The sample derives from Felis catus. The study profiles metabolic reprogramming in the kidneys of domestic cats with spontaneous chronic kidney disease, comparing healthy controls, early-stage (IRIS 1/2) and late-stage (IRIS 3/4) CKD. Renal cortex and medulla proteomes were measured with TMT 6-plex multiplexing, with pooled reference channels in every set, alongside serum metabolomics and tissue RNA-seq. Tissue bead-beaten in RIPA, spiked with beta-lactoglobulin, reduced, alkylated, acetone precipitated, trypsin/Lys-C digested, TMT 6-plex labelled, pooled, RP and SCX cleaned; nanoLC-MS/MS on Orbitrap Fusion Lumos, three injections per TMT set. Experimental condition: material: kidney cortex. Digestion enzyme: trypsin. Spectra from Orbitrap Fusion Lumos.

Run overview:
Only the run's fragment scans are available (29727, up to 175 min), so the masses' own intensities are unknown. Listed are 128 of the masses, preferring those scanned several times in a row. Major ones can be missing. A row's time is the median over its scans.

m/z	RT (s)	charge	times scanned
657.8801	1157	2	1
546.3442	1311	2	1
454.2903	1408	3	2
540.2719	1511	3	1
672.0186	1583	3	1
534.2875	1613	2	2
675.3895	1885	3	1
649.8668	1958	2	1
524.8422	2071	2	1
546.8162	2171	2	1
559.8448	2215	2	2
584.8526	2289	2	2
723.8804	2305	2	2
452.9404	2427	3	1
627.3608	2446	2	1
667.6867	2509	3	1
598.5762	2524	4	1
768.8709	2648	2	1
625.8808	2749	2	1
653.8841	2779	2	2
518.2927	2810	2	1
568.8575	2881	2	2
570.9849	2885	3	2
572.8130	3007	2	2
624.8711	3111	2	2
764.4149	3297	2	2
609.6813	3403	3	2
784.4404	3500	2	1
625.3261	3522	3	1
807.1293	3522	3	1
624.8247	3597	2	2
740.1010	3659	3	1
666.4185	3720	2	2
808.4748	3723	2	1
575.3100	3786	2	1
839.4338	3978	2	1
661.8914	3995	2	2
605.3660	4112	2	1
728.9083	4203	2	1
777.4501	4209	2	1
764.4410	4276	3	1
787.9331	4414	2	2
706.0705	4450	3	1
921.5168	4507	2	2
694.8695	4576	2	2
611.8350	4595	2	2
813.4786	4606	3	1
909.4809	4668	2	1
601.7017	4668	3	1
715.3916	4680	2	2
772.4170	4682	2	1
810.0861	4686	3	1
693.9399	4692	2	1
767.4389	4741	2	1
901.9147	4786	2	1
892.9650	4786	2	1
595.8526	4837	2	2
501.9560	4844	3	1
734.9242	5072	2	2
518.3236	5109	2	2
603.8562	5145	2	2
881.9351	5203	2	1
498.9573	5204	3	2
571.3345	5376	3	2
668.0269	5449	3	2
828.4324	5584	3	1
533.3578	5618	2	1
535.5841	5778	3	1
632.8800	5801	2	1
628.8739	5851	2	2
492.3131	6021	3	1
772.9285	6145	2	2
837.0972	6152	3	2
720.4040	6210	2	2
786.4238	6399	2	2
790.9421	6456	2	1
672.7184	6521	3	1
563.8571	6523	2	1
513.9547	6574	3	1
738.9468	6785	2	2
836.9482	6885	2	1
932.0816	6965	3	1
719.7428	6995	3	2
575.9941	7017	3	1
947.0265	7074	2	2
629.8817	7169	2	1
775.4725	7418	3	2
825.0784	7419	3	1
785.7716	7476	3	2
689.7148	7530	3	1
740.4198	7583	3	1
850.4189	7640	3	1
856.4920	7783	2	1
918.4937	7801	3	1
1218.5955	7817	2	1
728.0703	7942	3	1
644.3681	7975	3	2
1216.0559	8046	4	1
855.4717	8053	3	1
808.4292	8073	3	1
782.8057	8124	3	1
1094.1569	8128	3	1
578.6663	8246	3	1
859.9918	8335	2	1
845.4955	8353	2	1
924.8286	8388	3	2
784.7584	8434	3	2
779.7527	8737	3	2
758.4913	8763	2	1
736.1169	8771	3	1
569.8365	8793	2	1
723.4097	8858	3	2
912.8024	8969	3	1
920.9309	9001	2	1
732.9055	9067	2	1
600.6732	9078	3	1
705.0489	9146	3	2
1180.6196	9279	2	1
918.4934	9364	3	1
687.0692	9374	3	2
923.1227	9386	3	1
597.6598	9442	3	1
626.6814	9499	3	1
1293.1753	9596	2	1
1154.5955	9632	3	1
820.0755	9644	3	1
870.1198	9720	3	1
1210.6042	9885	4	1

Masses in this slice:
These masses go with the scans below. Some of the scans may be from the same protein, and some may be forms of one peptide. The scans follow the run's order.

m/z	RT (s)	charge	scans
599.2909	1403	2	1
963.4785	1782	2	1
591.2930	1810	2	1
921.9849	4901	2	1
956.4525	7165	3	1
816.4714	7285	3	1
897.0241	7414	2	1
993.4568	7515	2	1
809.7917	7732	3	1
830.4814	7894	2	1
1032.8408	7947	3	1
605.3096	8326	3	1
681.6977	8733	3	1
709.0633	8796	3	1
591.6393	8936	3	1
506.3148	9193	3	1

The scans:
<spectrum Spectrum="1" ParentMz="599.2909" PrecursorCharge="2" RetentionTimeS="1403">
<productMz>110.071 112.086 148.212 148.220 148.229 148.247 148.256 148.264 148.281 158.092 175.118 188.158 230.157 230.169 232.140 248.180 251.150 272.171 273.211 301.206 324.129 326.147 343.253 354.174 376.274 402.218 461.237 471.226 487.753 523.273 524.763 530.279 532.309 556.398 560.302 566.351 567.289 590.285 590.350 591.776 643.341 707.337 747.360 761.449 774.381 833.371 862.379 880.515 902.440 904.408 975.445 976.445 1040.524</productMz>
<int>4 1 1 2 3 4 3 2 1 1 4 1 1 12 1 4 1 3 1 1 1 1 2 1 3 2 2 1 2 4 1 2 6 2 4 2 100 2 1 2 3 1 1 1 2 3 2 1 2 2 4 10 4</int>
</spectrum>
Peak annotations: 175.118: y1 +R; 232.140: y2 +G; 301.206: b1 +[TMT6plex]-A; 461.237: b2 +C[Carbamidomethyl]; 560.302: b3 +V; 707.337: b4 +M[Oxidation]; 158.092: y1-NH3; 833.371: y7-CH4SO; 643.341: b4-CH4SO; 774.381: b5-CH4SO; 902.440: b6-CH4SO; 273.211: a1; 532.309: a3; 567.289: prec-CH4SO^2; 590.285: prec-H2O^2; 112.086: imm(R-NH3); 230.169: whole tag
Sequence: [TMT6plex]-AC[Carbamidomethyl]VM[Oxidation]MQGR (very likely)
Protein: Purine nucleoside phosphorylase (PNP, A0ABI7XWD4)

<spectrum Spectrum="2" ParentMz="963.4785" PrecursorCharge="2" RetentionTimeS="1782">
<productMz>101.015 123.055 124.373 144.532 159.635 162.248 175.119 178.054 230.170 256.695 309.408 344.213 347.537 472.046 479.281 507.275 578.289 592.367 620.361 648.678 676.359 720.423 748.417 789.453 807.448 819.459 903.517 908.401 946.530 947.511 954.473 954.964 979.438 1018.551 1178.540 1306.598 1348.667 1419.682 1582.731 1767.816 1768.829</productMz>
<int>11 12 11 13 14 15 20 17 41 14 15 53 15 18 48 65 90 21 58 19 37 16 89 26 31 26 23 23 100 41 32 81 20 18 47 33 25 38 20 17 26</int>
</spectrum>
Peak annotations: 175.119: y1 +R; 578.289: y5; 908.401: y8 +SQD; 979.438: y9 +A; 1178.540: y11 +AQ; 1306.598: y12 +Q; 1419.682: y13 +L; 1582.731: y14 +Y; 344.213: b1 +[TMT6plex]-N; 507.275: b2 +Y; 620.361: b3 +L; 748.417: b4 +Q; 819.459: b5 +A; 947.511: b6 +Q; 1018.551: b7 +A; 1348.667: b10 +SQD; 479.281: a2; 592.367: a3; 720.423: a4; 954.473: prec-H2O^2; 954.964: prec-NH3^2; 230.170: whole tag
Sequence: [TMT6plex]-NYLQAQASQDSTSQR (near certain)
Protein: Acyl-coenzyme A oxidase (ACOX2, A0ABI7YSE2)

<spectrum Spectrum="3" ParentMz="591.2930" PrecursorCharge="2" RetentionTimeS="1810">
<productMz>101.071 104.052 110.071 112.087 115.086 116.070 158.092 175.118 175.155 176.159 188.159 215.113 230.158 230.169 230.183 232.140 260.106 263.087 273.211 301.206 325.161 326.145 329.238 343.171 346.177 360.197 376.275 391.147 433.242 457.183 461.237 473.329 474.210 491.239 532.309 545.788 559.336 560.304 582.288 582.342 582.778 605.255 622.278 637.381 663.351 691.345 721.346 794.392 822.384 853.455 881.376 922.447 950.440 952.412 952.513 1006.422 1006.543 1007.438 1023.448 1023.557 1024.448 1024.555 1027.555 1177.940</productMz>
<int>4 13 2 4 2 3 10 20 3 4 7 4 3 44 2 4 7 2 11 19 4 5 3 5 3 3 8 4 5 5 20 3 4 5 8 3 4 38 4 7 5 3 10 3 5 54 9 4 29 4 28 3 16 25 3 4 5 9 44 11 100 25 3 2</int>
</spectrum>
Compared with scan 1, the neutral mass is about 16.00 Da lighter. Recurring here: that scan's b1, b2, b3, y1 and y2. Shifted by that mass: that scan's b4 to 691.345.
Peak annotations: 175.118: y1 +R; 232.140: y2 +G; 360.197: y3 +Q; 491.239: y4 +M; 622.278: y5 +M; 721.346: y6 +V; 881.376: y7 +C[Carbamidomethyl]; 301.206: b1 +[TMT6plex]-A; 461.237: b2 +C[Carbamidomethyl]; 560.304: b3 +V; 691.345: b4 +M; 822.384: b5 +M; 950.440: b6 +Q; 158.092: y1-NH3; 215.113: y2-NH3; 343.171: y3-NH3; 474.210: y4-NH3; 605.255: y5-NH3; 273.211: a1; 433.242: a2; 532.309: a3; 663.351: a4; 794.392: a5; 922.447: a6; 582.288: prec-H2O^2; 582.778: prec-NH3^2; 260.106: internal C[Carbamidomethyl]V; 263.087: internal MM; 391.147: internal C[Carbamidomethyl]VM; 101.071: imm(Q); 104.052: imm(M); 112.087: imm(R-NH3); 230.169: whole tag
Sequence: [TMT6plex]-AC[Carbamidomethyl]VMMQGR (near certain)
Protein: Purine nucleoside phosphorylase (PNP, A0ABI7XWD4)

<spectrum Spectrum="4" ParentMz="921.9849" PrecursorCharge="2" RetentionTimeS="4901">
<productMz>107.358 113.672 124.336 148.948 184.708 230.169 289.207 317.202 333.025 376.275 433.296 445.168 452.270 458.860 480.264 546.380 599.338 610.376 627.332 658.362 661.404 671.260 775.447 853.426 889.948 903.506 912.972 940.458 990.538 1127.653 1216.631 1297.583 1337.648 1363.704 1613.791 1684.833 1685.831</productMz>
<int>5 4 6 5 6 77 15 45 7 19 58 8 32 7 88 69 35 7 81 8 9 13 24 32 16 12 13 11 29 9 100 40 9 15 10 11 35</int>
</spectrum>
Peak annotations: 376.275: y1 +K[TMT6plex]; 433.296: y2 +G; 546.380: y3 +I; 661.404: y4 +D; 775.447: y5 +N; 903.506: y6 +Q; 990.538: y7 +S; 1216.631: y9 +PE; 1363.704: y10 +F; 317.202: b1 +[TMT6plex]-S; 480.264: b2 +Y; 627.332: b3 +F; 853.426: b5 +PE; 940.458: b6 +S; 1297.583: b9 +QND; 289.207: a1; 452.270: a2; 599.338: a3; 912.972: prec-H2O^2; 445.168: internal SQND; 671.260: internal PESQND; 230.169: whole tag
Sequence: [TMT6plex]-SYFPESQNDIGK[TMT6plex] (near certain)
Protein: Ankyrin 3 (ANK3, A0ABI7YNX8)

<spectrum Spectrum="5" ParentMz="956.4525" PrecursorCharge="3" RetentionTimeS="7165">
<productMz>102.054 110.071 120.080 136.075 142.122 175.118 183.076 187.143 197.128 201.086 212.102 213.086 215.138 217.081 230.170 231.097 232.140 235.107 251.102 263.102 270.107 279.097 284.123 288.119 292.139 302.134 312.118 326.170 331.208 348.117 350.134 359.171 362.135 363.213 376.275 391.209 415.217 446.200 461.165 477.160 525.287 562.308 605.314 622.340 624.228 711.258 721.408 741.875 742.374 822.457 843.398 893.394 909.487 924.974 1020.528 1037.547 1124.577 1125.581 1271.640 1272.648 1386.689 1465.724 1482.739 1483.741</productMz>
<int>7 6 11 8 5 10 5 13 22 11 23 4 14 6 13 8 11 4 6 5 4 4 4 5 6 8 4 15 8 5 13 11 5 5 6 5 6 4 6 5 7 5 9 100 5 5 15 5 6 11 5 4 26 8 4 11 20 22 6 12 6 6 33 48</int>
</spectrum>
Peak annotations: 175.118: y1 +R; 232.140: y2 +G; 331.208: y3 +V; 525.287: y5 +GH; 622.340: y6 +P; 721.408: y7 +V; 822.457: y8 +T; 909.487: y9 +S; 1037.547: y10 +Q; 1124.577: y11 +S; 1271.640: y12 +F; 1482.739: y14 +PN; 741.875: y14^2; 215.138: b2 +LT; 415.217: b4 +EA; 893.394: b8; 605.314: y6-NH3; 1020.528: y10-NH3; 1465.724: y14-NH3; 197.128: b2-H2O; 326.170: b3-H2O; 187.143: a2; 183.076: internal EA-H2O; 201.086: internal EA; 212.102: internal PN; 213.086: internal TE-H2O; 217.081: internal ES; 231.097: internal TE; 235.107: internal SF; 251.102: internal YS; 263.102: internal FD; 270.107: internal AES-H2O; 279.097: internal DY; 284.123: internal TEA-H2O; 288.119: internal AES; 292.139: internal PGH; 302.134: internal TEA; 350.134: internal SFD; 359.171: internal PNF; 391.209: internal VPGH; 446.200: internal PNFS; 102.054: imm(E); 110.071: imm(H); 120.080: imm(F); 136.075: imm(Y); 742.374: y14^2 13C; 1125.581: y11 13C; 1483.741: y14 13C
Sequence: LTEAESFDYSEIPNFSQSTVPGHVGR (near certain)
Protein: Purine nucleoside phosphorylase (PNP, A0ABI7XWD4)

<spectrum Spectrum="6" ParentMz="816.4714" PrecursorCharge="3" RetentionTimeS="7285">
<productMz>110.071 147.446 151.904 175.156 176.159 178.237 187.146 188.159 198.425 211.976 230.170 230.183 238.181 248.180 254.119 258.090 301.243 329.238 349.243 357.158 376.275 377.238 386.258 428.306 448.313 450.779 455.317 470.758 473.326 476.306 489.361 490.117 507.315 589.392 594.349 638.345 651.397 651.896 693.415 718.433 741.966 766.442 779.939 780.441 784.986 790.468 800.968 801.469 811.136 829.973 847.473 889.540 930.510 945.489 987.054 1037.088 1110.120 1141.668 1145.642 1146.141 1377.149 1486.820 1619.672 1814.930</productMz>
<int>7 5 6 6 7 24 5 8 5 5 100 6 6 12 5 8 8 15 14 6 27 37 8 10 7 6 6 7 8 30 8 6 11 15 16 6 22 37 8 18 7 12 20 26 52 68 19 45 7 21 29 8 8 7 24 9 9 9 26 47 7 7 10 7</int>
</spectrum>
Peak annotations: 376.275: y1 +K[TMT6plex]; 507.315: y2 +M; 594.349: y3 +S; 693.415: y4 +V; 790.468: y5 +P; 889.540: y6 +V; 800.968: y10^2; 377.238: b1 +[TMT6plex]-F; 476.306: b2 +V; 589.392: b3 +I; 718.433: b4 +E; 847.473: b5 +E; 651.397: b7^2 +PK[TMT6plex]; 779.939: b9^2 +PC[Carbamidomethyl]; 349.243: a1; 448.313: a2; 357.158: internal PC[Carbamidomethyl]V; 230.170: whole tag; 780.441: b9^2 13C
Sequence: [TMT6plex]-FVIEEPK[TMT6plex]PC[Carbamidomethyl]VPVSMK[TMT6plex] (near certain)
Protein: Ankyrin 3 (ANK3, A0ABI7YNX8)

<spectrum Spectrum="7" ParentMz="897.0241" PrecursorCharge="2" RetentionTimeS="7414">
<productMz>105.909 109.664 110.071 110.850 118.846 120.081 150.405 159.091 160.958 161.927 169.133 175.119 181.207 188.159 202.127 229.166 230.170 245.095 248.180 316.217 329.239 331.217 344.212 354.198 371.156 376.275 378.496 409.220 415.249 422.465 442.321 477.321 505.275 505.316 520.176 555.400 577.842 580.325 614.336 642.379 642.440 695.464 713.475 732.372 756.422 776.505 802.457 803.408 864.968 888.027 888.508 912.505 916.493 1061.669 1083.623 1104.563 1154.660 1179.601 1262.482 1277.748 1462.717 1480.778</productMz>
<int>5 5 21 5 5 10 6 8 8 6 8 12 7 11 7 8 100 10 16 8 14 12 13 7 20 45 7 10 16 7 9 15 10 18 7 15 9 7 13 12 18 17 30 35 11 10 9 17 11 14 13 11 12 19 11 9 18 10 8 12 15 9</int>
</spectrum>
Peak annotations: 376.275: y1 +K[TMT6plex]; 477.321: y2 +T; 776.505: y5 +SVL; 1061.669: y8 +ALT; 1277.748: y10 +TD; 344.212: b1 +[TMT6plex]-N; 415.249: b2 +A; 732.372: b5 +TTD; 803.408: b6 +A; 916.493: b7 +L; 1104.563: b9 +TS; 316.217: a1; 888.508: prec-NH3^2; 230.170: whole tag
Sequence: [TMT6plex]-NATTDALTSVLTK[TMT6plex] (near certain)
Protein: Ankyrin 3 (ANK3, A0ABI7YNX8)

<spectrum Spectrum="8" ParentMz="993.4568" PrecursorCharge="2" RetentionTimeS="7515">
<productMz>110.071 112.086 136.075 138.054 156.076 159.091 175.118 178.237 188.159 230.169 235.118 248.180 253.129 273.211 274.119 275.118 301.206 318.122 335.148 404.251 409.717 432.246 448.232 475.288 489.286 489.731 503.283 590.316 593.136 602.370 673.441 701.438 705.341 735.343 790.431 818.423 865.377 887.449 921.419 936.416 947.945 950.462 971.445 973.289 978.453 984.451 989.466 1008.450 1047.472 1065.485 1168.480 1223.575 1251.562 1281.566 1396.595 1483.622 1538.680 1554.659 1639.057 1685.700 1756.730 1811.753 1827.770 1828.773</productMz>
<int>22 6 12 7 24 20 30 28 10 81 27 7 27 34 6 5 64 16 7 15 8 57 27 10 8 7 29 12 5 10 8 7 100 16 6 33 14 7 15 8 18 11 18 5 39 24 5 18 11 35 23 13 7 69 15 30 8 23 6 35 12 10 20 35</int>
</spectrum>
Peak annotations: 175.118: y1 +R; 335.148: y2 +C[Carbamidomethyl]; 448.232: y3 +L; 735.343: y6 +GTE; 921.419: y7 +W; 1008.450: y8 +S; 1168.480: y9 +C[Carbamidomethyl]; 1281.566: y10 +L; 1396.595: y11 +D; 1483.622: y12 +S; 1554.659: y13 +A; 1685.700: y14 +M; 301.206: b1 +[TMT6plex]-A; 432.246: b2 +M; 503.283: b3 +A; 590.316: b4 +S; 705.341: b5 +D; 818.423: b6 +L; 978.453: b7 +C[Carbamidomethyl]; 1065.485: b8 +S; 1251.562: b9 +W; 1538.680: b12 +GTE; 318.122: y2-NH3; 1047.472: b8-H2O; 273.211: a1; 404.251: a2; 475.288: a3; 790.431: a6; 950.462: a7; 1223.575: a9; 984.451: prec-H2O^2; 274.119: internal LC[Carbamidomethyl]; 112.086: imm(R-NH3); 159.091: imm(W); 230.169: whole tag
Sequence: [TMT6plex]-AMASDLC[Carbamidomethyl]SWGTELC[Carbamidomethyl]R (near certain)
Protein: Acyl-coenzyme A oxidase (ACOX2, A0ABI7YSE2)

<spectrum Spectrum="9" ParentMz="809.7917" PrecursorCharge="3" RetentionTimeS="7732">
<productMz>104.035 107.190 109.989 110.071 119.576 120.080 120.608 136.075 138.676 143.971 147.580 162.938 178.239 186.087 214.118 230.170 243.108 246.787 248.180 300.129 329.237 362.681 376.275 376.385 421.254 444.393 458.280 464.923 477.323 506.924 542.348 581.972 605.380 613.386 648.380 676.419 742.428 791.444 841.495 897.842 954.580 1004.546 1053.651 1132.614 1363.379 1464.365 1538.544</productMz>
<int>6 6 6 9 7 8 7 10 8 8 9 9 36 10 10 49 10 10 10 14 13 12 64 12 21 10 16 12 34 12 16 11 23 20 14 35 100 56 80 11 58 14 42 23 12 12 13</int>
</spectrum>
Peak annotations: 376.275: y1 +K[TMT6plex]; 477.323: y2 +T; 605.380: y3 +Q; 676.419: y4 +A; 791.444: y5 +D; 1004.546: y7 +NV; 1132.614: y9 +GA; 329.237: b1 +[TMT6plex]-V; 542.348: b3 +NV; 613.386: b4 +A; 742.428: b5 +E; 841.495: b6 +V; 954.580: b7 +L; 1053.651: b8 +V; 186.087: internal QG; 214.118: internal NV; 243.108: internal NQ; 300.129: internal NQG; 230.170: whole tag
Sequence: [TMT6plex]-VNVAEVLVNQGANVDAQTK[TMT6plex] (near certain)
Protein: Ankyrin 3 (ANK3, A0ABI7YNX8)

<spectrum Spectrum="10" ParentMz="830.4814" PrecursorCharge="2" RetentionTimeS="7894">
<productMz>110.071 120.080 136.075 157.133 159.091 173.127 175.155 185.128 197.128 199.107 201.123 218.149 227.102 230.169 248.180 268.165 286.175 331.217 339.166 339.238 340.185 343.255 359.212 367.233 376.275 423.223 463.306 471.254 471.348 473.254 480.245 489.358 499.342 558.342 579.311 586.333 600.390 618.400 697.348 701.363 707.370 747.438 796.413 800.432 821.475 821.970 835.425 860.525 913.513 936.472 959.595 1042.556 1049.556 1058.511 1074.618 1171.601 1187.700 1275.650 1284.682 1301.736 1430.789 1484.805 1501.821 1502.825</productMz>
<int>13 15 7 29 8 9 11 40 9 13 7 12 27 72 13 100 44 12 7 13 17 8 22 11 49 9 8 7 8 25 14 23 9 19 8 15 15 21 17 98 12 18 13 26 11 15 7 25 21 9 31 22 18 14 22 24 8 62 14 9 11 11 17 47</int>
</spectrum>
Peak annotations: 376.275: y1 +K[TMT6plex]; 489.358: y2 +L; 618.400: y3 +E; 747.438: y4 +E; 860.525: y5 +L; 959.595: y6 +V; 1074.618: y7 +D; 1187.700: y8 +I; 1301.736: y9 +N; 359.212: b1 +[TMT6plex]-E; 473.254: b2 +N; 586.333: b3 +I; 701.363: b4 +D; 800.432: b5 +V; 913.513: b6 +L; 1042.556: b7 +E; 1171.601: b8 +E; 1284.682: b9 +L; 471.348: y2-H2O; 600.390: y3-H2O; 331.217: a1; 558.342: a3; 821.475: prec-H2O^2; 821.970: prec-NH3^2; 230.169: whole tag
Sequence: [TMT6plex]-ENIDVLEELK[TMT6plex] (near certain)
Protein: 4-hydroxyphenylpyruvate dioxygenase (HPD, A0ABI7Z1G3)

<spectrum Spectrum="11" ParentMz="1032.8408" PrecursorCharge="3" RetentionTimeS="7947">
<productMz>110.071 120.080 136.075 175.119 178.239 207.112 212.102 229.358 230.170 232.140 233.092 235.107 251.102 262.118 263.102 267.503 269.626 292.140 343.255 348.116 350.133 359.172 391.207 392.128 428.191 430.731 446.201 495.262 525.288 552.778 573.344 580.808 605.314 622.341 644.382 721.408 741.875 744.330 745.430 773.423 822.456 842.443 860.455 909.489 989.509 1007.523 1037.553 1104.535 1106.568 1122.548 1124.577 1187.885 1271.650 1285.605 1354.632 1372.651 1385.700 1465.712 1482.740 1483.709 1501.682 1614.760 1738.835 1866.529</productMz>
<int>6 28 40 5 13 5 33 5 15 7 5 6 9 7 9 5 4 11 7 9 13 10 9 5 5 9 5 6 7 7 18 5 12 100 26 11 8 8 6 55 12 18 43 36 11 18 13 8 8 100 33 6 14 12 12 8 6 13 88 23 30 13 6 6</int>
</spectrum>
Against scan 5, this peptide measures about 229.16 Da heavier. Shared peaks include that scan's y7, y8, y9, y10, y11, y12, y14 and y14^2. Shifted by that mass: that scan's b4 to 644.382, b8 to 1122.548.
Peak annotations: 175.119: y1 +R; 232.140: y2 +G; 525.288: y5 +GHV; 622.341: y6 +P; 721.408: y7 +V; 822.456: y8 +T; 909.489: y9 +S; 1037.553: y10 +Q; 1124.577: y11 +S; 1271.650: y12 +F; 1385.700: y13 +N; 1482.740: y14 +P; 741.875: y14^2; 343.255: b1 +[TMT6plex]-L; 573.344: b3 +TE; 644.382: b4 +A; 773.423: b5 +E; 860.455: b6 +S; 1007.523: b7 +F; 1122.548: b8 +D; 1285.605: b9 +Y; 1372.651: b10 +S; 1501.682: b11 +E; 1614.760: b12 +I; 605.314: y6-NH3; 1106.568: y11-H2O; 1465.712: y14-NH3; 842.443: b6-H2O; 989.509: b7-H2O; 1104.535: b8-H2O; 1354.632: b10-H2O; 745.430: a5; 207.112: internal SF-CO; 212.102: internal PN; 233.092: internal YS-H2O; 235.107: internal SF; 251.102: internal YS; 262.118: internal NF; 263.102: internal FD; 292.140: internal PGH; 350.133: internal SFD; 359.172: internal PNF; 391.207: internal VPGH; 446.201: internal PNFS; 110.071: imm(H); 120.080: imm(F); 136.075: imm(Y); 230.170: whole tag
Sequence: [TMT6plex]-LTEAESFDYSEIPNFSQSTVPGHVGR (near certain)
Protein: Purine nucleoside phosphorylase (PNP, A0ABI7XWD4)

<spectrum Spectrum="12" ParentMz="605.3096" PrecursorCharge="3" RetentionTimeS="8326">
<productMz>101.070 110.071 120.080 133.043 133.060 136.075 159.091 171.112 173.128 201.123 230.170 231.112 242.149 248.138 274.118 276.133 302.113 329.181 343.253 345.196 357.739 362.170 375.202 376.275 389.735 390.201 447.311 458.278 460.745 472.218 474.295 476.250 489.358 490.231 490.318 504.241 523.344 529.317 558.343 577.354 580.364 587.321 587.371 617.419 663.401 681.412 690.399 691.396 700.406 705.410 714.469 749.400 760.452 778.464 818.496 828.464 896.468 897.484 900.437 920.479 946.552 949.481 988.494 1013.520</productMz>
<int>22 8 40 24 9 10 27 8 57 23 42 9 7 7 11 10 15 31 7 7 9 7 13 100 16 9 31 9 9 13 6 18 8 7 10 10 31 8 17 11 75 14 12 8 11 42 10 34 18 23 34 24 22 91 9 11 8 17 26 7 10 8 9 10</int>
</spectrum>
Peak annotations: 376.275: y1 +K[TMT6plex]; 523.344: y2 +F; 580.364: y3 +G; 681.412: y4 +T; 778.464: y5 +P; 389.735: y5^2; 201.123: b2 +SI; 329.181: b3 +Q; 476.250: b4 +F; 663.401: y4-H2O; 760.452: y5-H2O; 920.479: y6-H2O; 460.745: y6-H2O^2; 173.128: a2; 242.149: internal IQ; 248.138: internal QF-CO; 274.118: internal DW-CO; 276.133: internal QF; 302.113: internal DW; 362.170: internal FVD; 375.202: internal QFV; 490.231: internal QFVD; 101.070: imm(Q); 120.080: imm(F); 133.043: imm(C(cam)); 159.091: imm(W); 230.170: whole tag
Sequence: SIQFVDWC[Carbamidomethyl]PTGFK[TMT6plex] (near certain)
Protein: Tubulin alpha chain (TUBA4A, A0ABI8A487)

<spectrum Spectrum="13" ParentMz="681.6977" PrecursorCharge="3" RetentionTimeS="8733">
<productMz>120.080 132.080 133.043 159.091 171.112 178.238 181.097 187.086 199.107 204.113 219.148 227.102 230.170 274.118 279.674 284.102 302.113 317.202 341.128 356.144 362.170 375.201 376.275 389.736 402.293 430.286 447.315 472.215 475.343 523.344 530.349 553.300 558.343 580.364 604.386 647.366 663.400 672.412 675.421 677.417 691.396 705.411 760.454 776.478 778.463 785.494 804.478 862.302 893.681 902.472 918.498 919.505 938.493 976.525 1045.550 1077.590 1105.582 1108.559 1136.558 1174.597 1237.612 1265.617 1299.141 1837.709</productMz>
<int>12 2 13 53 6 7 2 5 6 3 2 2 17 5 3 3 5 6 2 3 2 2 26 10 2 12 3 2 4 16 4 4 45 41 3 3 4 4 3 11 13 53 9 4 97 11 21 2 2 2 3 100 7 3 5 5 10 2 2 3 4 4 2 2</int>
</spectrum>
Compared with scan 12, the neutral mass is about 229.16 Da heavier. The peaks in common include scan 12's y1, y2, y3, y5 and y5^2. Moved by the same mass: that scan's b2 to 430.286, b3 to 558.343, b4 to 705.411.
Peak annotations: 376.275: y1 +K[TMT6plex]; 523.344: y2 +F; 580.364: y3 +G; 778.463: y5 +PT; 389.736: y5^2; 938.493: y6 +C[Carbamidomethyl]; 317.202: b1 +[TMT6plex]-S; 430.286: b2 +I; 558.343: b3 +Q; 705.411: b4 +F; 804.478: b5 +V; 919.505: b6 +D; 1105.582: b7 +W; 1265.617: b8 +C[Carbamidomethyl]; 663.400: y4-H2O; 760.454: y5-H2O; 902.472: b6-NH3; 402.293: a2; 530.349: a3; 677.417: a4; 1077.590: a7; 171.112: internal PT-CO; 181.097: internal PT-H2O; 199.107: internal PT; 274.118: internal DW-CO; 302.113: internal DW; 362.170: internal FVD; 375.201: internal QFV; 120.080: imm(F); 133.043: imm(C(cam)); 159.091: imm(W); 230.170: whole tag
Sequence: [TMT6plex]-SIQFVDWC[Carbamidomethyl]PTGFK[TMT6plex] (near certain)
Protein: Tubulin alpha chain (TUBA4A, A0ABI8A487)

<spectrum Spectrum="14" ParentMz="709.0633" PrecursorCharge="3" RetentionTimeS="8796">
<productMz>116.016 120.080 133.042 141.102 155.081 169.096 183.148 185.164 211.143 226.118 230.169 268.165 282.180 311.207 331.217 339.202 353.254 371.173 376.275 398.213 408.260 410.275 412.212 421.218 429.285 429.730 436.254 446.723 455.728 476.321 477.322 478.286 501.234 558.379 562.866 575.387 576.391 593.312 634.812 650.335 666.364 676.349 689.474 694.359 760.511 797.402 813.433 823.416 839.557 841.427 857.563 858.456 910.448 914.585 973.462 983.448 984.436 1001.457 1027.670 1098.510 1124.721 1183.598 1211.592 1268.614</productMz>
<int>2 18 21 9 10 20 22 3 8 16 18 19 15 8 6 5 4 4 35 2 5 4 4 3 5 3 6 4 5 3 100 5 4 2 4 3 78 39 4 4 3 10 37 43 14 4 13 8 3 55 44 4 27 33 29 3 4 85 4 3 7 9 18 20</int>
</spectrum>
Peak annotations: 376.275: y1 +K[TMT6plex]; 477.322: y2 +T; 576.391: y3 +V; 689.474: y4 +L; 760.511: y5 +A; 857.563: y6 +P; 429.285: y6^2; 914.585: y7 +G; 1027.670: y8 +L; 1124.721: y9 +P; 562.866: y9^2; 331.217: b1 +[TMT6plex]-T; 478.286: b2 +F; 593.312: b3 +D; 694.359: b4 +T; 841.427: b5 +F; 1001.457: b6 +C[Carbamidomethyl]; 1098.510: b7 +P; 1211.592: b8 +L; 1268.614: b9 +G; 558.379: y3-H2O; 839.557: y6-H2O; 676.349: b4-H2O; 823.416: b5-H2O; 983.448: b6-H2O; 666.364: a4; 813.433: a5; 973.462: a6; 1183.598: a8; 141.102: internal PA-CO; 155.081: internal GP; 169.096: internal PA; 183.148: internal PL-CO; 211.143: internal PL; 226.118: internal GPA; 268.165: internal PLG; 282.180: internal PAL; 339.202: internal LGPA; 371.173: internal C[Carbamidomethyl]PL; 436.254: internal PLGPA; 120.080: imm(F); 133.042: imm(C(cam)); 230.169: whole tag
Sequence: [TMT6plex]-TFDTFC[Carbamidomethyl]PLGPALVTK[TMT6plex] (near certain)
Protein: Fumarylacetoacetase-like C-terminal domain-containing protein (FAHD2A, A0ABI7Y0I2)

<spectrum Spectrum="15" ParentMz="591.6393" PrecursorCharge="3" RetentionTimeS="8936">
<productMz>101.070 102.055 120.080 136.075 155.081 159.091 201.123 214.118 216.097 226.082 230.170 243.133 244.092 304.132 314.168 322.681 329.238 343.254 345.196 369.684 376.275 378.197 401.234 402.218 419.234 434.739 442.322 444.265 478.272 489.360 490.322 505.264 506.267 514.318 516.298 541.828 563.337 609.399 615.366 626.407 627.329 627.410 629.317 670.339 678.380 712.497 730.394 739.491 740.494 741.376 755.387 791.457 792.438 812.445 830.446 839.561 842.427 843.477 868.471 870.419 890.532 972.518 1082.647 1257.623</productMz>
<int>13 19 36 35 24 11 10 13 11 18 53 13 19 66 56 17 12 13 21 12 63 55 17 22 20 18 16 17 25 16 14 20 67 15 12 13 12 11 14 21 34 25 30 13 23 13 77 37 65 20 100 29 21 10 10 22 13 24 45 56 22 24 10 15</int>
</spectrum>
Peak annotations: 304.132: y3 +PGM; 401.234: b2 +[TMT6plex]-GN; 514.318: b3 +L; 615.366: b4 +T; 730.394: b5 +D; 843.477: b6 +L; 972.518: b7 +E; 1257.623: b10 +NNG; 102.055: imm(E); 230.170: whole tag
Sequence: [TMT6plex]-GNLTDLENNGIVPGM (near certain)
Protein: 4-hydroxyphenylpyruvate dioxygenase (HPD, A0ABI7Z1G3)

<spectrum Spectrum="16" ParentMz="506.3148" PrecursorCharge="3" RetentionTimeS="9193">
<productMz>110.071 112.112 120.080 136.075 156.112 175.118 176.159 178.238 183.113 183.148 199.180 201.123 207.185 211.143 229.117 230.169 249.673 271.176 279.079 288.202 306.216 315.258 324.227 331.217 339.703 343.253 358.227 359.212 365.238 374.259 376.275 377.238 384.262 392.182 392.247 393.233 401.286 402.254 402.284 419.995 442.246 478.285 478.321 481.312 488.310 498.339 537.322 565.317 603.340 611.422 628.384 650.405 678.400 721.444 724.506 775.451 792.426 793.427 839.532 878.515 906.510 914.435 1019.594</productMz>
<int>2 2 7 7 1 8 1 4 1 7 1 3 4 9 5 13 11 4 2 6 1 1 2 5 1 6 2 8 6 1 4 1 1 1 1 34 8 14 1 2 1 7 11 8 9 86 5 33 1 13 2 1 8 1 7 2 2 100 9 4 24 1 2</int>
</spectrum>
Peak annotations: 175.118: y1 +R; 288.202: y2 +I; 401.286: y3 +L; 498.339: y4 +P; 249.673: y4^2; 611.422: y5 +L; 306.216: y5^2; 724.506: y6 +L; 839.532: y7 +D; 331.217: b1 +[TMT6plex]-T; 402.254: b2 +A; 565.317: b3 +Y; 678.400: b4 +L; 793.427: b5 +D; 906.510: b6 +L; 1019.594: b7 +L; 271.176: y2-NH3; 384.262: y3-NH3; 481.312: y4-NH3; 374.259: a2; 537.322: a3; 650.405: a4; 878.515: a6; 183.148: internal LP-CO; 201.123: internal LD-CO; 211.143: internal LP; 229.117: internal LD; 324.227: internal LLP; 392.182: internal YLD; 136.075: imm(Y); 230.169: whole tag
Sequence: [TMT6plex]-TAYLDLLPLIR (near certain)
Protein: Acyl-coenzyme A oxidase (ACOX2, A0ABI7YSE2)

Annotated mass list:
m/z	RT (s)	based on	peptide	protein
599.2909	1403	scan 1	[TMT6plex]-AC[Carbamidomethyl]VM[Oxidation]MQGR	PNP
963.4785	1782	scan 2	[TMT6plex]-NYLQAQASQDSTSQR	ACOX2
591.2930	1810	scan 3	[TMT6plex]-AC[Carbamidomethyl]VMMQGR	PNP
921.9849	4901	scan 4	[TMT6plex]-SYFPESQNDIGK[TMT6plex]	ANK3
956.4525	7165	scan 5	LTEAESFDYSEIPNFSQSTVPGHVGR	PNP
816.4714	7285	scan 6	[TMT6plex]-FVIEEPK[TMT6plex]PC[Carbamidomethyl]VPVSMK[TMT6plex]	ANK3
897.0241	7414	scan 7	[TMT6plex]-NATTDALTSVLTK[TMT6plex]	ANK3
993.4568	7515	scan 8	[TMT6plex]-AMASDLC[Carbamidomethyl]SWGTELC[Carbamidomethyl]R	ACOX2
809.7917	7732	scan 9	[TMT6plex]-VNVAEVLVNQGANVDAQTK[TMT6plex]	ANK3
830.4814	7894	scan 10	[TMT6plex]-ENIDVLEELK[TMT6plex]	HPD
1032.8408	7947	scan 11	[TMT6plex]-LTEAESFDYSEIPNFSQSTVPGHVGR	PNP
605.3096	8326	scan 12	SIQFVDWC[Carbamidomethyl]PTGFK[TMT6plex]	TUBA4A
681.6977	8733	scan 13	[TMT6plex]-SIQFVDWC[Carbamidomethyl]PTGFK[TMT6plex]	TUBA4A
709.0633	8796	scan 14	[TMT6plex]-TFDTFC[Carbamidomethyl]PLGPALVTK[TMT6plex]	FAHD2A
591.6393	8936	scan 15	[TMT6plex]-GNLTDLENNGIVPGM	HPD
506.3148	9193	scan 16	[TMT6plex]-TAYLDLLPLIR	ACOX2

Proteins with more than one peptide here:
- Scans 1, 3, 5 and 11: 2 peptides of Purine nucleoside phosphorylase (PNP, A0ABI7XWD4). These scans cover residues 56-81 and 91-98 of its 303 residues.
- Scans 2, 8 and 16: 3 peptides of Acyl-coenzyme A oxidase (ACOX2, A0ABI7YSE2). These scans cover residues 395-409, 454-468 and 607-617 of its 681 residues.
- Scans 4, 6, 7 and 9: 4 peptides of Ankyrin 3 (ANK3, A0ABI7YNX8). These scans cover residues 693-711, 1515-1527, 1736-1747 and 1784-1798 of its 1849 residues.
- Scans 10 and 15: 2 peptides of 4-hydroxyphenylpyruvate dioxygenase (HPD, A0ABI7Z1G3). These scans cover residues 312-321 and 379-393 of its 393 residues.